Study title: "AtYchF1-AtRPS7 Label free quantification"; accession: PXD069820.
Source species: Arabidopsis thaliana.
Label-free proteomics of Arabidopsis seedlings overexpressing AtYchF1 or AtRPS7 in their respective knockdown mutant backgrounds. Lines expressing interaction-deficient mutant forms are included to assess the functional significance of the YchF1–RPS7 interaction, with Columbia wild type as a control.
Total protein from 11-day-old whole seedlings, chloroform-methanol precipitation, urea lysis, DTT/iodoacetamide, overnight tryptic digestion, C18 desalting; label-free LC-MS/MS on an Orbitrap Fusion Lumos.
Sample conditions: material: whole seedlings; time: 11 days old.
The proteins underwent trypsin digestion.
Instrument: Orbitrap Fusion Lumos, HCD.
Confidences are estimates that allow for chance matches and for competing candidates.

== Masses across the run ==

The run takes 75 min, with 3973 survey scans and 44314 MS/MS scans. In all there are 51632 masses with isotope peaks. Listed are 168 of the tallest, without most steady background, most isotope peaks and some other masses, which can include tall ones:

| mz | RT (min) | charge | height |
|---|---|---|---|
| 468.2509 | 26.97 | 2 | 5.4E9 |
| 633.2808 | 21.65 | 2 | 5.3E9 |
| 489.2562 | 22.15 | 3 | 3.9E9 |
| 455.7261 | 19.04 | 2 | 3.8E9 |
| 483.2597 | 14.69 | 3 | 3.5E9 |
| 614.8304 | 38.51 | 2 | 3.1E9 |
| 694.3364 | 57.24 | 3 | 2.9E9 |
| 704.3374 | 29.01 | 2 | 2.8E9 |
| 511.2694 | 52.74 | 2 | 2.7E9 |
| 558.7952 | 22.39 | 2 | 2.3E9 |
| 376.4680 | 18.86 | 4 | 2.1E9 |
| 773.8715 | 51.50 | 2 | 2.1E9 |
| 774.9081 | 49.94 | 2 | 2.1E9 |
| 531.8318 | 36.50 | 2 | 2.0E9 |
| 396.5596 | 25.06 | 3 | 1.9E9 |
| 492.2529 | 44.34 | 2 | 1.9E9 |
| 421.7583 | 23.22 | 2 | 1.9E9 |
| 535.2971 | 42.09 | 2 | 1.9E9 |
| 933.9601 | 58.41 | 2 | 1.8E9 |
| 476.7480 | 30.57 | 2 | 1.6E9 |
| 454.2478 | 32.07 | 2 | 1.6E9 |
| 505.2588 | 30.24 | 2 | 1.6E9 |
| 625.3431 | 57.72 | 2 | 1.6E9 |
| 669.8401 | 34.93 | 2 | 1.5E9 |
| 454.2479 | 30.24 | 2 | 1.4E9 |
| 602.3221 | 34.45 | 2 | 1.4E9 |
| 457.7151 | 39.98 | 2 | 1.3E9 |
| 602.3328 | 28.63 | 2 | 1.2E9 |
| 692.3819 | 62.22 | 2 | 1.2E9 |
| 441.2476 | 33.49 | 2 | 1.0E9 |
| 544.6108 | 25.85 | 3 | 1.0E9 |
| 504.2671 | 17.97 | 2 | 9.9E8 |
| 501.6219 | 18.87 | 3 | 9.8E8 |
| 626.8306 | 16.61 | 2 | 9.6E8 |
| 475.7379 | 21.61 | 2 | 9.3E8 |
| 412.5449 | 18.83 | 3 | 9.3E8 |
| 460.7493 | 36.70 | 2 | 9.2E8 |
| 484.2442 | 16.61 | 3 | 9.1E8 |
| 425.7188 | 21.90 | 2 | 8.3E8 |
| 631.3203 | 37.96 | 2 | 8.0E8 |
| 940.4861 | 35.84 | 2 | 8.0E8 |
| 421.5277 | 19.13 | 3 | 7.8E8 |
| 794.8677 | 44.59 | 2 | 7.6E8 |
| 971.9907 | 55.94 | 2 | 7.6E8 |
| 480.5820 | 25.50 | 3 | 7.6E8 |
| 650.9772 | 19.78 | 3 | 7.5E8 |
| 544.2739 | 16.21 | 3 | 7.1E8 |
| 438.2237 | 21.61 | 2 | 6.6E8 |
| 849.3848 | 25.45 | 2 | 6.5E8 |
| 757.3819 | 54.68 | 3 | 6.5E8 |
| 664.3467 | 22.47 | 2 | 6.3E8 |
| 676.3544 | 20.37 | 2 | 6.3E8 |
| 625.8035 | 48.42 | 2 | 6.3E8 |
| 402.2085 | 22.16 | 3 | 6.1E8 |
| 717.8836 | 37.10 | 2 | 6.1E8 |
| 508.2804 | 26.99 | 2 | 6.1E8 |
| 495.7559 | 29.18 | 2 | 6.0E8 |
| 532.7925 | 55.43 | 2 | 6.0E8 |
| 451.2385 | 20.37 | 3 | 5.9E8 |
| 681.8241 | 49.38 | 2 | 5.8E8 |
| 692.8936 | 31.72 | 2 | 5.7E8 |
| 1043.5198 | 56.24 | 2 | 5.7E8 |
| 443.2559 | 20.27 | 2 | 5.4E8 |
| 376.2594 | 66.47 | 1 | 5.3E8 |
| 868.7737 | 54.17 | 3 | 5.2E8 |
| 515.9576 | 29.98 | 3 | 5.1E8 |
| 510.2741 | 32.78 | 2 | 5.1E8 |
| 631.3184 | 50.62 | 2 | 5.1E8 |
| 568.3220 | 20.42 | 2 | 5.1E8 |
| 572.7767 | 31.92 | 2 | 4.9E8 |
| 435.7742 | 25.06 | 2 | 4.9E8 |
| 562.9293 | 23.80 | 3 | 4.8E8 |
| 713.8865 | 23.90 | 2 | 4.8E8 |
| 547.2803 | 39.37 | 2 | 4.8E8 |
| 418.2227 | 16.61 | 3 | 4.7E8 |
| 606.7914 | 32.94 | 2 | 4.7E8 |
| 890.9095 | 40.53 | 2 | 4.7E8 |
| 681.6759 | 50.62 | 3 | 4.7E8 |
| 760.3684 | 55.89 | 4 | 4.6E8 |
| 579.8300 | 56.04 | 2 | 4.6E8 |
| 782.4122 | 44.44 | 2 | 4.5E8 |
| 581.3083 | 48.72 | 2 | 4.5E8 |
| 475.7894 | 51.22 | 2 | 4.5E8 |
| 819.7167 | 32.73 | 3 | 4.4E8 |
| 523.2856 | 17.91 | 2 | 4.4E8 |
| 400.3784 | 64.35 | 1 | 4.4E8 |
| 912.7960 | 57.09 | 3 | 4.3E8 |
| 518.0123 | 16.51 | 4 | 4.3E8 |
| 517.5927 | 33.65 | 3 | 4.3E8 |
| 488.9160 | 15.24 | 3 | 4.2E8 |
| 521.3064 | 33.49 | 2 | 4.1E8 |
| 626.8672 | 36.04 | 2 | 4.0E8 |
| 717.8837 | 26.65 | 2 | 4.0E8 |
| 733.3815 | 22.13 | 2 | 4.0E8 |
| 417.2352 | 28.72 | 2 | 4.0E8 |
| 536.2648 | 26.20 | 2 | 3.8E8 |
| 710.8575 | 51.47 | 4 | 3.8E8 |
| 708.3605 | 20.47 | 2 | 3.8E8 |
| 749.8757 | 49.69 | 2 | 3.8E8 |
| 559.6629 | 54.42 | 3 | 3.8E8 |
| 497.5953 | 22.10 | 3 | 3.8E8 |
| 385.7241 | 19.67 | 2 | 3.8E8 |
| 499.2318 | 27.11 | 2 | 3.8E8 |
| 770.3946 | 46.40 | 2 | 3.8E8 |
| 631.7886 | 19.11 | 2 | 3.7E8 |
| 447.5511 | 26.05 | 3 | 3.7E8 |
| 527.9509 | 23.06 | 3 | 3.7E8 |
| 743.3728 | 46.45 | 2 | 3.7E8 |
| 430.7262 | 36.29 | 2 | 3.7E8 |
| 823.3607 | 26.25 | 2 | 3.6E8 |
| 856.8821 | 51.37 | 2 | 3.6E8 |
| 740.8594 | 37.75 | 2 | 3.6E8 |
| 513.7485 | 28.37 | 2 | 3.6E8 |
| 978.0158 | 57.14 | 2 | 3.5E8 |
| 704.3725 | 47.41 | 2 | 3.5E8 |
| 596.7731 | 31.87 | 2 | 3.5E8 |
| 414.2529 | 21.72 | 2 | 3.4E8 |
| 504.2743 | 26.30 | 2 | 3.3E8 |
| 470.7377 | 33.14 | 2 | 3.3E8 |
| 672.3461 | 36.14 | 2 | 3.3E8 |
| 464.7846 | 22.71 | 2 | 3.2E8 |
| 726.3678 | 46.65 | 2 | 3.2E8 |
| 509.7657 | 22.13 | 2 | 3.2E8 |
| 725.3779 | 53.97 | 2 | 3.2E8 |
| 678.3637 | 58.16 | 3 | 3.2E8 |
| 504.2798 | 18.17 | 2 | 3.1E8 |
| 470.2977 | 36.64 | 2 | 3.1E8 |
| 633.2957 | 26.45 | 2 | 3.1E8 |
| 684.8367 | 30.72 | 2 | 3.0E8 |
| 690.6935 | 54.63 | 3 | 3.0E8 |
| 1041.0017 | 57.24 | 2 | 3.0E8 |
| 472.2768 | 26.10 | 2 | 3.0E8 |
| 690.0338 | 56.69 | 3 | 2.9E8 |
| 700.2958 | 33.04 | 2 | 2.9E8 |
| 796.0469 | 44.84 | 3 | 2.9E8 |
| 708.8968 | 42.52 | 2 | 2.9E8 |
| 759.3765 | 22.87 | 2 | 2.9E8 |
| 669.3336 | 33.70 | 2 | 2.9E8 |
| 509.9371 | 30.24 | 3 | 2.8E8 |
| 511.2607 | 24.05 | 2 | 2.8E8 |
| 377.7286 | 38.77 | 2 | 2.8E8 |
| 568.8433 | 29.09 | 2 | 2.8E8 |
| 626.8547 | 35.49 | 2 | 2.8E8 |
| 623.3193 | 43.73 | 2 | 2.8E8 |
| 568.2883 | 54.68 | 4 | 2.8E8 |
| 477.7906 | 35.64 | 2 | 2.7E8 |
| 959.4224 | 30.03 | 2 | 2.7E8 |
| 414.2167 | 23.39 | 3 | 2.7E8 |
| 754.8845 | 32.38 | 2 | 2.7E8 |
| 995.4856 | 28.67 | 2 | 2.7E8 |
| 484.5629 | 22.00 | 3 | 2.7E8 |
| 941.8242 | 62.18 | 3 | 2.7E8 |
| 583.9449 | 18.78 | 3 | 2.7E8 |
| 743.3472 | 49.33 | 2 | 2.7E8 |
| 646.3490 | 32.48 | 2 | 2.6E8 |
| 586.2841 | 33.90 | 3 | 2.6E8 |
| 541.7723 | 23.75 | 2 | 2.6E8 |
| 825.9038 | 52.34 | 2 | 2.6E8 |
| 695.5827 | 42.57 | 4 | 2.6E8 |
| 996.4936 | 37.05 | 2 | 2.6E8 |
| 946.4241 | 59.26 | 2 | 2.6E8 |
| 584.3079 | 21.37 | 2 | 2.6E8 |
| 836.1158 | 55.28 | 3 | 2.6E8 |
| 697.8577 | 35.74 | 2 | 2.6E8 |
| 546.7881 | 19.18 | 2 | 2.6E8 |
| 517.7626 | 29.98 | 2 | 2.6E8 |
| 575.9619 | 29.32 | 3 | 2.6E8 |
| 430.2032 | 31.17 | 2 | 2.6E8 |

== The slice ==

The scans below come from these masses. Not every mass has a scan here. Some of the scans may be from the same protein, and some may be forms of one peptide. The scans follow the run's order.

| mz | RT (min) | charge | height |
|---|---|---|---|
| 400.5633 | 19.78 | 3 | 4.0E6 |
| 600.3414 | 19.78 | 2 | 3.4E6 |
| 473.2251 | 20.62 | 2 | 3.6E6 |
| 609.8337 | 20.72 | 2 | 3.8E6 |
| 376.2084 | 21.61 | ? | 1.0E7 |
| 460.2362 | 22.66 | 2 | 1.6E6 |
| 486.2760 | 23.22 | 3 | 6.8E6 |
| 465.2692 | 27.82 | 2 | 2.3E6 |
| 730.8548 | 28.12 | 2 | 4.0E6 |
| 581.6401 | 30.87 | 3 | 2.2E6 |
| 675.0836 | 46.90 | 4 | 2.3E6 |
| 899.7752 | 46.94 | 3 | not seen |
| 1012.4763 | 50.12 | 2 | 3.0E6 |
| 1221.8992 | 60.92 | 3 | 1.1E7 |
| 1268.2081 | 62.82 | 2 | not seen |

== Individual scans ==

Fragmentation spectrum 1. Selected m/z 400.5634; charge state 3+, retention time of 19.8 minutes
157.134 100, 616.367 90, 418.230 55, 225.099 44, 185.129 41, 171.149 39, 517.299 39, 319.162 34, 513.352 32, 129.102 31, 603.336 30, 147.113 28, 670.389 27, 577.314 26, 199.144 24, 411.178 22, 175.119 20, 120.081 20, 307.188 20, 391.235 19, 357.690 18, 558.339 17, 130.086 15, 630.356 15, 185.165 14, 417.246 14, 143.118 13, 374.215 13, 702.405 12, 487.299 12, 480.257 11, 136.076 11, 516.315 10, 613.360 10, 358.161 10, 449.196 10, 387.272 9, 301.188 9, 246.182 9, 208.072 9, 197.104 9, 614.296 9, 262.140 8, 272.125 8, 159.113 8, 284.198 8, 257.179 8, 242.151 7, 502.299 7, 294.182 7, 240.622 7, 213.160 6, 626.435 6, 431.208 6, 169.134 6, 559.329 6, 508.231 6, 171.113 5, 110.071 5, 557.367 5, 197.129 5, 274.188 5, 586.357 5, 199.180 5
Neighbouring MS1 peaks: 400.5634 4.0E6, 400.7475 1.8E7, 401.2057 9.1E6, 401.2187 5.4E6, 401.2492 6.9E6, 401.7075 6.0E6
Sequence: NSTGDVLPIKR [45%]; else none of these [55%]
Source protein: Photosystem I reaction center subunit VI-2, chloroplastic (PSAH2, Q9SUI6), if the peptide is right
Fragment matches:
175.119	y1
257.179	y4++
513.352	y4
626.435	y5

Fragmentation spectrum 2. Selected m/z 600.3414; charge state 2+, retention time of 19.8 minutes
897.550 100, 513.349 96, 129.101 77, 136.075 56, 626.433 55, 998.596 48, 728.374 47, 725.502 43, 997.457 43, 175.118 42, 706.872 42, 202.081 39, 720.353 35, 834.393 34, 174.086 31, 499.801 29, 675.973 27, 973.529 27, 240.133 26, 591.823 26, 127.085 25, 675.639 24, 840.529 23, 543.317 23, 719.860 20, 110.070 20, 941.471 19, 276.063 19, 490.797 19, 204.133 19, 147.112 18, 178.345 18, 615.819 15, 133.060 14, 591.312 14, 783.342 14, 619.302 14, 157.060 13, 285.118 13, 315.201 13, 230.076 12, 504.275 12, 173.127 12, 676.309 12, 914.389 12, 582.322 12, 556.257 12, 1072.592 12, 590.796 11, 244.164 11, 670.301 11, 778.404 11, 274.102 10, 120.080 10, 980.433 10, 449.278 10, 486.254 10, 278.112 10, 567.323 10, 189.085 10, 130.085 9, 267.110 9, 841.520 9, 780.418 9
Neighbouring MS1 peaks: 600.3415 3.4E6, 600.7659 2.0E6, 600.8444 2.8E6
Sequence: NSTGDVLPIKR [99%]
Source protein: Photosystem I reaction center subunit VI-2, chloroplastic (PSAH2, Q9SUI6)
Fragment matches:
174.086	a2
175.118	y1
189.085	internal ST
202.081	b2
274.102	internal TGD
285.118	b3-H2O
449.278	y8++
490.797	y9-H2O++
499.801	y9++
504.275	b10-H2O++
513.349	y4
543.317	y10++
591.823	prec-NH3++
626.433	y5
670.301	b7-NH3
725.502	y6
840.529	y7
897.550	y8
998.596	y9

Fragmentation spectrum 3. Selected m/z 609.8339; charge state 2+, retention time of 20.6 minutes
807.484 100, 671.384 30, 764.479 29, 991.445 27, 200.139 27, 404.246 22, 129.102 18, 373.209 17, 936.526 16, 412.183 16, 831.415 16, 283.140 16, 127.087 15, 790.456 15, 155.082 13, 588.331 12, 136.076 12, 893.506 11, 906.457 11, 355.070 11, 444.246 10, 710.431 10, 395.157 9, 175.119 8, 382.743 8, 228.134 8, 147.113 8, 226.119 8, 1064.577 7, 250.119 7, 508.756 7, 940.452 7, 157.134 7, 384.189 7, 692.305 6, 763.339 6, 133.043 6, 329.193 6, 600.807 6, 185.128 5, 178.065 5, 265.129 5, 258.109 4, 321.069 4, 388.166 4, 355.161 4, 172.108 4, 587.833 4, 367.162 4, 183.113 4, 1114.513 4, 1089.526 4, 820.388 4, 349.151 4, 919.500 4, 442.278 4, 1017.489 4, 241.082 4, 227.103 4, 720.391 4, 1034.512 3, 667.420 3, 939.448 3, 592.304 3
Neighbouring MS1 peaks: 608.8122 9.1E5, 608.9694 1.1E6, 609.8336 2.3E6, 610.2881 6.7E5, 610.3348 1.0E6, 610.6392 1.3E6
Sequence: GPQEPPK(carb)LGPR [85%]; else none of these [15%]
Source protein: Photosystem I reaction center subunit VI-2, chloroplastic (PSAH2, Q9SUI6) (or a close relative)
Fragment matches:
127.087	a2
155.082	b2
175.119	y1
265.129	b3-H2O
283.140	b3
329.193	y3
355.161	internal PQE
384.189	a4
395.157	b4-NH3
404.246	y7++
412.183	b4
442.278	y4
710.431	y6
790.456	y7-NH3
807.484	y7
919.500	y8-NH3
936.526	y8
1064.577	y9

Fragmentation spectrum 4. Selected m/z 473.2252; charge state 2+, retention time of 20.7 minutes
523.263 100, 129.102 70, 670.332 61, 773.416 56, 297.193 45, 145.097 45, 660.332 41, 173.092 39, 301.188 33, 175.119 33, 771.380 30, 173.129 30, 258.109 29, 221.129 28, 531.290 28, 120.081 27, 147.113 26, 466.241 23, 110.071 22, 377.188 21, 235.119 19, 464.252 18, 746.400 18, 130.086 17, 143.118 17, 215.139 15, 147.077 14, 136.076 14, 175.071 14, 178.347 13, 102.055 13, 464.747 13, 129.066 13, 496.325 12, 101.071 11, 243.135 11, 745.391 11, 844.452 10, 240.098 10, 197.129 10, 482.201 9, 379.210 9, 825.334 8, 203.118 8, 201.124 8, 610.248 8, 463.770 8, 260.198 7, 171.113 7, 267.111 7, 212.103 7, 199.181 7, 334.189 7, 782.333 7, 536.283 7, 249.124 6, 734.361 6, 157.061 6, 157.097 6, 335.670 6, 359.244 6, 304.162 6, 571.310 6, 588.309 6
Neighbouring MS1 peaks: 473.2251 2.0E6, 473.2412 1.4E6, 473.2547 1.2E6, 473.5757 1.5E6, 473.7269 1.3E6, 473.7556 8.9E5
Sequence: SSTFGSGFR [99%]
Source protein: Eukaryotic translation initiation factor 4B2 (EIF4B2, Q9SAD7)
Fragment matches:
120.081	Imm-F
147.077	a2
157.061	b2-H2O
175.071	b2
175.119	y1
258.109	b3-H2O
335.670	y6++
377.188	y7-H2O++
379.210	y3
466.241	y4
523.263	y5
670.332	y6
771.380	y7

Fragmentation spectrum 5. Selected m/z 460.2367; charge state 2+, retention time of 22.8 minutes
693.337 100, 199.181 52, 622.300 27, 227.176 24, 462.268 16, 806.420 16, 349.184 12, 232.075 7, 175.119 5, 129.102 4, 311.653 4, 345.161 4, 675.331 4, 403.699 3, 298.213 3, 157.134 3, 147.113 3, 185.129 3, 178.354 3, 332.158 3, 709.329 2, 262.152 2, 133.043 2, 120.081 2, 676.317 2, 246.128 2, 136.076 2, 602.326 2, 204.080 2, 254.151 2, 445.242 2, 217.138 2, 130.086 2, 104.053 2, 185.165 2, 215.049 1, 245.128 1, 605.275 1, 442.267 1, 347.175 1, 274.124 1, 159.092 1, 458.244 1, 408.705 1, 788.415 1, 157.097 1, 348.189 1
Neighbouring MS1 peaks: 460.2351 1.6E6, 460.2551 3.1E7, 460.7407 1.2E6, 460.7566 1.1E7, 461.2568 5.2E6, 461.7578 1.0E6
Sequence: LPSFDQGR [70%]; else none of these [30%]
Source protein: Eukaryotic translation initiation factor 4B2 (EIF4B2, Q9SAD7) (or a close relative), if the peptide is right
Fragment matches:
120.081	Imm-F
175.119	y1
311.653	y5++
403.699	y7++
445.242	b4
605.275	y5-NH3
622.300	y5
709.329	y6

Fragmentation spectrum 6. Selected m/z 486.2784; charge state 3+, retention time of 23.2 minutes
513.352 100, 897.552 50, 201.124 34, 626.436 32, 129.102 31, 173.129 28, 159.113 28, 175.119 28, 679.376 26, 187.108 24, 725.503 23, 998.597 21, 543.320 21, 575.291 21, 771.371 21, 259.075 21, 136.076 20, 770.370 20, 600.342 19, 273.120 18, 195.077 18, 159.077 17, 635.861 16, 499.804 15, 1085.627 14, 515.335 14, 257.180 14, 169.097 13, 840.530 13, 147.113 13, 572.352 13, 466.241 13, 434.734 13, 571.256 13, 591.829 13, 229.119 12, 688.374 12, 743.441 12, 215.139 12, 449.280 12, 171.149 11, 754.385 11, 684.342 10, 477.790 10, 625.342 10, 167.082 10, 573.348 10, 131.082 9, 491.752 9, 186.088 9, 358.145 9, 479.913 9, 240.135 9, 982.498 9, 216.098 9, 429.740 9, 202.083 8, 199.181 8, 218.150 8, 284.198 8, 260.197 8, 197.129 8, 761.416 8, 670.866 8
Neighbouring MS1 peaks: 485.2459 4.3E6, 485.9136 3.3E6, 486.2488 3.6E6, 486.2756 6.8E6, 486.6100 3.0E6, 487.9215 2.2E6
Relative to scan 2, the neutral mass is about 257.15 Da heavier. Shared peaks include scan 2's y5, y6, y7, y8, y8++, y9, y9++ and y10++.
Sequence: VSANSTGDVLPIKR [99%]
Source protein: Photosystem I reaction center subunit VI-2, chloroplastic (PSAH2, Q9SUI6)
Fragment matches:
131.082	internal SA-CO
159.077	internal SA
159.113	a2
169.097	b2-H2O
175.119	y1
186.088	internal AN
187.108	b2
202.083	internal NS
240.135	b3-H2O
257.180	y4++
273.120	internal SAN
449.280	y8++
499.804	y9++
513.352	y4
543.320	y10++
591.829	y11-NH3++
600.342	y11++
626.436	y5
635.861	y12++
670.866	y13-NH3++
679.376	y13++
725.503	y6
840.530	y7
897.552	y8
998.597	y9
1085.627	y10

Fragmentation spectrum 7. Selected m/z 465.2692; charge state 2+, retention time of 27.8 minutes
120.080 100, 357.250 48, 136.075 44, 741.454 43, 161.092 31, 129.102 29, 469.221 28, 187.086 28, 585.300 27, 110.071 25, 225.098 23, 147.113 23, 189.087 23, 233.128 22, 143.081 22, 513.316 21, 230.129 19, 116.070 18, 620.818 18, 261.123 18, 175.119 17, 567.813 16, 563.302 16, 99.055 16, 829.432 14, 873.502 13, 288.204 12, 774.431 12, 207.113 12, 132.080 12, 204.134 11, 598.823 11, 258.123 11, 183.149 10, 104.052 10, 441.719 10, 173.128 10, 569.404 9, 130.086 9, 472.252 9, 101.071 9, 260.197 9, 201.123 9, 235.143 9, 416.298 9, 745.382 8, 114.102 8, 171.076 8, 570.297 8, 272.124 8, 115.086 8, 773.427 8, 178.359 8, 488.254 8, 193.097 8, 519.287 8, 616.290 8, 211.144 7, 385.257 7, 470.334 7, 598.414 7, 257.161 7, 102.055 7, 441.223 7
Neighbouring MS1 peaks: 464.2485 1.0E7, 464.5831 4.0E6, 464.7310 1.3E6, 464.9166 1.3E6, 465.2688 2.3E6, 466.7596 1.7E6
Sequence: STGDVLPIK [99%]
Source protein: Photosystem I reaction center subunit VI-2, chloroplastic (PSAH2, Q9SUI6)
Fragment matches:
129.102	y1-H2O
130.086	y1-NH3
147.113	y1
161.092	a2
171.076	b2-H2O
189.087	b2
260.197	y2
272.124	internal GDV
357.250	y3
470.334	y4
569.404	y5
741.454	y7

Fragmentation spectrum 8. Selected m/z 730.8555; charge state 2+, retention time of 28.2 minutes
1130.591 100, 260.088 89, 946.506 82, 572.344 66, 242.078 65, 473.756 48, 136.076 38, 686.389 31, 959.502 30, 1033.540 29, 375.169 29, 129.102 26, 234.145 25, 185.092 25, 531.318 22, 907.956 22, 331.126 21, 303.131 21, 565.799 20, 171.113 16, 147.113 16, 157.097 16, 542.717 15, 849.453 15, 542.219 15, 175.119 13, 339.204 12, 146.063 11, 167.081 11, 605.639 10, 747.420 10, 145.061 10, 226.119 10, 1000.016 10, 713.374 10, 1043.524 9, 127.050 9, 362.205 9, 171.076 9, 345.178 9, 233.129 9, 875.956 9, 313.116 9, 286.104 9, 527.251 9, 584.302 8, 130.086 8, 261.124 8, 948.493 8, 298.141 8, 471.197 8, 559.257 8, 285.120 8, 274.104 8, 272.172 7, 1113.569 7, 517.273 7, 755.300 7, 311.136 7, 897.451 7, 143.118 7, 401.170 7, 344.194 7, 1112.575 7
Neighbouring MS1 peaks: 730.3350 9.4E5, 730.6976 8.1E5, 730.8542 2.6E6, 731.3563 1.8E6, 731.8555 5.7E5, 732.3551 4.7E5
Sequence: GSDAPSPYNPLQSK [99%]
Source protein: Photosystem I reaction center subunit VI-2, chloroplastic (PSAH2, Q9SUI6) (or a close relative)
Fragment matches:
127.050	b2-H2O
129.102	y1-H2O
130.086	y1-NH3
136.076	Imm-Y
145.061	b2
147.113	y1
157.097	internal PS-CO
167.081	internal PS-H2O
185.092	internal PS
233.129	internal PY-CO
234.145	y2
242.078	b3-H2O
260.088	b3
261.124	internal PY
274.104	internal SDA
303.131	a4
313.116	b4-H2O
331.126	b4
339.204	internal PLQ
344.194	y3-H2O
345.178	y3-NH3
362.205	y3
375.169	internal PYN
473.756	y8++
517.273	y9++
559.257	internal PSPYN
565.799	y10++
572.344	y5
686.389	y6
849.453	y7
946.506	y8
1033.540	y9
1112.575	y10-H2O
1113.569	y10-NH3
1130.591	y10

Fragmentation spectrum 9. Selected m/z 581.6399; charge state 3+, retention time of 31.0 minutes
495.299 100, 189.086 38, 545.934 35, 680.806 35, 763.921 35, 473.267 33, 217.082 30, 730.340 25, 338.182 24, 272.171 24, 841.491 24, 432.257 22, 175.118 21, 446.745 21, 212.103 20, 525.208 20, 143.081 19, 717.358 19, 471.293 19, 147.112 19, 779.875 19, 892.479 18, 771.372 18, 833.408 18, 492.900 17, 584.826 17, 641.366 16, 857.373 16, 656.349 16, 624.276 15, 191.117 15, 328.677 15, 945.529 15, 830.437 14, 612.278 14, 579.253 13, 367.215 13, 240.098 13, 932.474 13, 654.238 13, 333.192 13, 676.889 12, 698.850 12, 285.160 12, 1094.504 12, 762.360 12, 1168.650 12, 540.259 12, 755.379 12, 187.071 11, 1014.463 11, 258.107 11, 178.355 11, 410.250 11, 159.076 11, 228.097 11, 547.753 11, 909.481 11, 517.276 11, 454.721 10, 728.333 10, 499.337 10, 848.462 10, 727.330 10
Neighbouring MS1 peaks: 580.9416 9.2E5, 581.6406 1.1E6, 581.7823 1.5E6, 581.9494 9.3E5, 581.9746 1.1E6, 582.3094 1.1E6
Sequence: SESSALNNVENVVKPR [99%]
Source protein: Eukaryotic translation initiation factor 4B2 (EIF4B2, Q9SAD7)
Fragment matches:
175.118	y1
189.086	a2
217.082	b2
272.171	y2
499.337	y4
584.826	y10++
641.366	y11++
676.889	y12++
763.921	y14++
841.491	y7
1168.650	y10

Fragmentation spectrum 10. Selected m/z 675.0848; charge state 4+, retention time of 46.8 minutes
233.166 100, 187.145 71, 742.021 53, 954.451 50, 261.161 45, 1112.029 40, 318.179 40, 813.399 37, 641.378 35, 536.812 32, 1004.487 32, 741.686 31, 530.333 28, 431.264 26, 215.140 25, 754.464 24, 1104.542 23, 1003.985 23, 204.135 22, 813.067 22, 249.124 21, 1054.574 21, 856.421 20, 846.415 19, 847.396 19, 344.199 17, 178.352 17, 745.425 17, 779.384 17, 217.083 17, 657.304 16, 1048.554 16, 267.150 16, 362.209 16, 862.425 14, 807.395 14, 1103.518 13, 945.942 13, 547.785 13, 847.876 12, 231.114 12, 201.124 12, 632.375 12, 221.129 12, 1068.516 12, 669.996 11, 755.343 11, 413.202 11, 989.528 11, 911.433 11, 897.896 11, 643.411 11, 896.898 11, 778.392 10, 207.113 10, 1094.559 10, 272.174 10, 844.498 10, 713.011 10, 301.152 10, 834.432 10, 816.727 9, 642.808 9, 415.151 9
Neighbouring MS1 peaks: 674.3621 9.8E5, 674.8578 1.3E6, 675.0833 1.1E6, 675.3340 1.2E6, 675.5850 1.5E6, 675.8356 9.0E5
Sequence: IFTLSEVSEHNQAHDC(cam)WIVINGK [99%]
Source protein: Cytochrome b5 isoform B (CYTB5-B, O48845)
Fragment matches:
187.145	internal TL-CO
201.124	internal LS
204.135	y2
215.140	internal TL
217.083	internal SE
221.129	internal FT-CO
231.114	internal FT-H2O
233.166	a2
249.124	internal FT
261.161	b2
301.152	y3-NH3
318.179	y3
344.199	b3-H2O
362.209	b3
431.264	y4
530.333	y5
643.411	y6
741.686	y19+++
742.021	y19+++ isotope
779.384	y20+++
813.067	y21+++
813.399	y21+++ isotope
846.415	y14++
945.942	y16-NH3++
954.451	y16++
989.528	y8
1003.985	y17++
1004.487	y17++ isotope
1068.516	y18++
1103.518	y19-NH3++
1104.542	y9
1112.029	y19++

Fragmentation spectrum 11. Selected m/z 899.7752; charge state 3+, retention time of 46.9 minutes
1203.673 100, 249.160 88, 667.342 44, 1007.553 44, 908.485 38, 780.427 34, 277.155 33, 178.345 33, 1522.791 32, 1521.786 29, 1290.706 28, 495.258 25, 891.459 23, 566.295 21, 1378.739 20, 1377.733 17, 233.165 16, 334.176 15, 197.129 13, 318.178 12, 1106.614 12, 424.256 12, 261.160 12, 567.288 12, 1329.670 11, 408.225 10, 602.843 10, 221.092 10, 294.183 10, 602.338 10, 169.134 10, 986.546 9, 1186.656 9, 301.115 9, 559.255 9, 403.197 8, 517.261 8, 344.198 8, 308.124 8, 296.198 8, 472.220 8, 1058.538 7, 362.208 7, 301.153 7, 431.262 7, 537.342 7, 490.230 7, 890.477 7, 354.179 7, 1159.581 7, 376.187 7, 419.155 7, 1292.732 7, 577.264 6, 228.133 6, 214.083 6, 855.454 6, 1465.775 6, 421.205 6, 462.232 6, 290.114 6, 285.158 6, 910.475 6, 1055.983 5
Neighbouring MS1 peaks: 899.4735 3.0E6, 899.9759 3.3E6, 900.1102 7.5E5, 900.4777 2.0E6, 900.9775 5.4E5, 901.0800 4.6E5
Same neutral mass as scan 10, at another charge and at about the same time. Shared peaks include scan 10's b2, b3, y3 and y4.
Sequence: IFTLSEVSEHNQAHDC(cam)WIVINGK [60%]; else none of these [40%]
Source protein: Cytochrome b5 isoform B (CYTB5-B, O48845), if the peptide is right
Fragment matches:
233.165	a2
261.160	b2
301.153	y3-NH3
318.178	y3
344.198	b3-H2O
362.208	b3
431.262	y4

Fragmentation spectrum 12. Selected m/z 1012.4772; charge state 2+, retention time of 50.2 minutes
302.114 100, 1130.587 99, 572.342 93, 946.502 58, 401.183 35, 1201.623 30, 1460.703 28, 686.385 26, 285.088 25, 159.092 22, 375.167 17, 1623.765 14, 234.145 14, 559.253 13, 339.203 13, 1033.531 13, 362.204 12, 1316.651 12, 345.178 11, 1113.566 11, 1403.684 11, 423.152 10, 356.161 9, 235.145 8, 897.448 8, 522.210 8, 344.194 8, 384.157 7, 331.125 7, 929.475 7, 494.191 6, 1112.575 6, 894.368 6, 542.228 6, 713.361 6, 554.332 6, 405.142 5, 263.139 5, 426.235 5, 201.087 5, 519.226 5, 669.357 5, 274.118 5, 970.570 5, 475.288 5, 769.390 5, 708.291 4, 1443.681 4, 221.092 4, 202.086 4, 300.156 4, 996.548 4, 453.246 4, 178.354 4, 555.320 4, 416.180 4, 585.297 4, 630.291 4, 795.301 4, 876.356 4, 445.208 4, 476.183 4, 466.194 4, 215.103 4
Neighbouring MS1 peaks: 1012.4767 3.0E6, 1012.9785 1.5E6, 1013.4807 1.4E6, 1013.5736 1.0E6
Compared with scan 8, the neutral mass is about 563.24 Da heavier. Recurring here: scan 8's y2, y3, y5, y6, y8, y9 and y10. Shifted by that mass: scan 8's b4 to 894.368 (b8 here).
Sequence: WDVYGSDAPSPYNPLQSK [99%]
Source protein: Photosystem I reaction center subunit VI-2, chloroplastic (PSAH2, Q9SUI6) (or a close relative)
Fragment matches:
159.092	Imm-W
215.103	internal DV
221.092	internal YG
234.145	y2
235.145	internal VY-CO
263.139	internal VY
274.118	a2
302.114	b2
331.125	internal GSDA
339.203	internal PLQ
344.194	y3-H2O
345.178	y3-NH3
362.204	y3
375.167	internal PYN
401.183	b3
423.152	internal YGSD
426.235	internal PLQS
445.208	internal PSPY
453.246	internal NPLQ
475.288	y4
554.332	y5-H2O
555.320	y5-NH3
559.253	internal PSPYN
572.342	y5
669.357	y6-NH3
686.385	y6
713.361	internal PYNPLQ
876.356	b8-H2O
894.368	b8
929.475	y8-NH3
946.502	y8
1033.531	y9
1112.575	y10-H2O
1113.566	y10-NH3
1130.587	y10
1201.623	y11
1316.651	y12
1403.684	y13
1443.681	y14-NH3
1460.703	y14
1623.765	y15

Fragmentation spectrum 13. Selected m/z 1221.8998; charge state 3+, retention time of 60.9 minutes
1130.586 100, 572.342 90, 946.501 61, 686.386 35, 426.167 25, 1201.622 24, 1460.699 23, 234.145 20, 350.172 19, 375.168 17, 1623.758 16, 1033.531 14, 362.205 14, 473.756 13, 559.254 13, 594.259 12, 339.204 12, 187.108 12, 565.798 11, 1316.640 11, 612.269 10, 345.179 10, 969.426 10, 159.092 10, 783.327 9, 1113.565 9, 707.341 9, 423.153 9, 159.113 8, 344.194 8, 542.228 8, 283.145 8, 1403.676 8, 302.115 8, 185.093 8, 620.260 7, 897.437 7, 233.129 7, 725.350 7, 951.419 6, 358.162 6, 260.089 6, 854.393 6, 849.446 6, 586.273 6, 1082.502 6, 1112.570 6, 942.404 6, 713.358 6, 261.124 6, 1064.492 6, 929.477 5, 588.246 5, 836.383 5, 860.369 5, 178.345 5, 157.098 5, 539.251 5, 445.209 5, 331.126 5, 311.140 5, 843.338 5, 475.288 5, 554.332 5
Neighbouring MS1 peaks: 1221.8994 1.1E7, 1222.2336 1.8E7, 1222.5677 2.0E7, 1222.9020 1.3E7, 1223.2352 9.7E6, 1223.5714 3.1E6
Compared with scan 12, this peptide measures about 1639.74 Da heavier. The peaks in common include scan 12's y8, y9, y10, y11, y12, y13, y14 and y15.
Sequence: SVYFDLEDLGNTTGQWDVYGSDAPSPYNPLQSK [99%]
Source protein: Photosystem I reaction center subunit VI-2, chloroplastic (PSAH2, Q9SUI6) (or a close relative)
Fragment matches:
157.098	internal PS-CO
159.092	Imm-W
159.113	a2
185.093	internal PS
187.108	b2
233.129	internal PY-CO
234.145	y2
260.089	internal GSD
261.124	internal PY
283.145	internal YF-CO
302.115	internal WD
311.140	internal YF
331.126	internal GSDA
339.204	internal PLQ
344.194	y3-H2O
345.179	y3-NH3
350.172	b3
358.162	internal DLE
362.205	y3
375.168	internal PYN
423.153	internal YGSD
426.167	internal YFD
445.209	internal PSPY
473.756	y8++
475.288	y4
539.251	internal YFDL
554.332	y5-H2O
559.254	internal PSPYN
565.798	y10++
572.342	y5
594.259	b5-H2O
612.269	b5
686.386	y6
707.341	b6-H2O
713.358	internal PYNPLQ
725.350	b6
836.383	b7-H2O
849.446	y7
854.393	b7
929.477	y8-NH3
946.501	y8
951.419	b8-H2O
969.426	b8
1033.531	y9
1064.492	b9-H2O
1082.502	b9
1112.570	y10-H2O
1113.565	y10-NH3
1130.586	y10
1201.622	y11
1316.640	y12
1403.676	y13
1460.699	y14
1623.758	y15

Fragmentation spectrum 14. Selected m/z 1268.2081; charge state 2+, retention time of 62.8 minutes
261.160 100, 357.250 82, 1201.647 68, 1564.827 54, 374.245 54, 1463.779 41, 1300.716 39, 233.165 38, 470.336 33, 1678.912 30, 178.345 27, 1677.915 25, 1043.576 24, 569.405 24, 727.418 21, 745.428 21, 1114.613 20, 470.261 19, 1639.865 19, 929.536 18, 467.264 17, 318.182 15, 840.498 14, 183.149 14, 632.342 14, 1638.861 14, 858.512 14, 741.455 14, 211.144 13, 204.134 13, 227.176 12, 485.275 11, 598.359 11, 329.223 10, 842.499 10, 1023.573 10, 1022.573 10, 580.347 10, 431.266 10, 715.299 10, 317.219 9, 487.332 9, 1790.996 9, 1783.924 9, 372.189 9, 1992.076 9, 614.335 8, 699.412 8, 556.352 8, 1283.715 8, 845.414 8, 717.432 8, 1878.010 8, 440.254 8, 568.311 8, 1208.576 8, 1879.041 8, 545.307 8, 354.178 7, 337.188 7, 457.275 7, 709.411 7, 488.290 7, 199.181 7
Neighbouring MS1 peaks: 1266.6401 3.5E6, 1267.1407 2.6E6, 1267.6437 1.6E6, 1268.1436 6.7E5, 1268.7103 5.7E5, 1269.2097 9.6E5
Relative to scan 7, the neutral mass is about 1605.88 Da heavier. The peaks in common include that scan's y3, y4, y5 and y7.
Sequence: FLILGGGSLLTYVSANSTGDVLPIK [99%]
Source protein: Photosystem I reaction center subunit VI-2, chloroplastic (PSAH2, Q9SUI6)
Fragment matches:
183.149	internal LP-CO
199.181	internal LI-CO
211.144	internal LP
227.176	internal LI
233.165	a2
261.160	b2
357.250	y3
372.189	internal VSAN
374.245	b3
470.336	y4
487.332	b4
569.405	y5
717.432	a8
727.418	b8-H2O
741.455	y7
745.428	b8
840.498	b9-H2O
842.499	y8
858.512	b9
929.536	y9
1043.576	y10
1114.613	y11
1201.647	y12
1300.716	y13
1463.779	y14
1564.827	y15
1677.915	y16
1678.912	y16 isotope
1790.996	y17
1992.076	y20

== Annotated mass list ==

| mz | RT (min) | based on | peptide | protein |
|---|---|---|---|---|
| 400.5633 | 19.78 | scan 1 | NSTGDVLPIKR (only a guess) | PSAH2, if the peptide is right |
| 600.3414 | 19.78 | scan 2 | NSTGDVLPIKR | PSAH2 |
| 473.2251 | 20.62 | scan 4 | SSTFGSGFR | EIF4B2 |
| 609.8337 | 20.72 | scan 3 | GPQEPPK(carb)LGPR | PSAH2 (or a close relative) |
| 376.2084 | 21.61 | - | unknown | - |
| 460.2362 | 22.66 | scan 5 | LPSFDQGR (uncertain) | EIF4B2 (or a close relative), if the peptide is right |
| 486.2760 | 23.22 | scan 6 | VSANSTGDVLPIKR | PSAH2 |
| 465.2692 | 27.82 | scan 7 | STGDVLPIK | PSAH2 |
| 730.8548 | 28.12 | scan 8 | GSDAPSPYNPLQSK | PSAH2 (or a close relative) |
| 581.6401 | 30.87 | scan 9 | SESSALNNVENVVKPR | EIF4B2 |
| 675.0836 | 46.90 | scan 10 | IFTLSEVSEHNQAHDC(cam)WIVINGK | CYTB5-B |
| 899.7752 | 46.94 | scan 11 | IFTLSEVSEHNQAHDC(cam)WIVINGK (uncertain) | CYTB5-B, if the peptide is right |
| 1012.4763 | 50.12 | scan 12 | WDVYGSDAPSPYNPLQSK | PSAH2 (or a close relative) |
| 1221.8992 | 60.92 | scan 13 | SVYFDLEDLGNTTGQWDVYGSDAPSPYNPLQSK | PSAH2 (or a close relative) |
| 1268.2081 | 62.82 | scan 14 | FLILGGGSLLTYVSANSTGDVLPIK | PSAH2 |

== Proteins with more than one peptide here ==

- Scans 2, 3, 6, 7, 8, 12, 13 and 14: 8 peptides of Photosystem I reaction center subunit VI-2, chloroplastic (PSAH2, Q9SUI6). These scans cover residues 56-88 and 106-142 of its 145 residues. 4 of the peptides could also come from a close relative. Scan 1 may belong here too.
- Scans 4 and 9: 2 peptides of Eukaryotic translation initiation factor 4B2 (EIF4B2, Q9SAD7). These scans cover residues 234-242 and 345-360 of its 549 residues. Scan 5 may belong here too.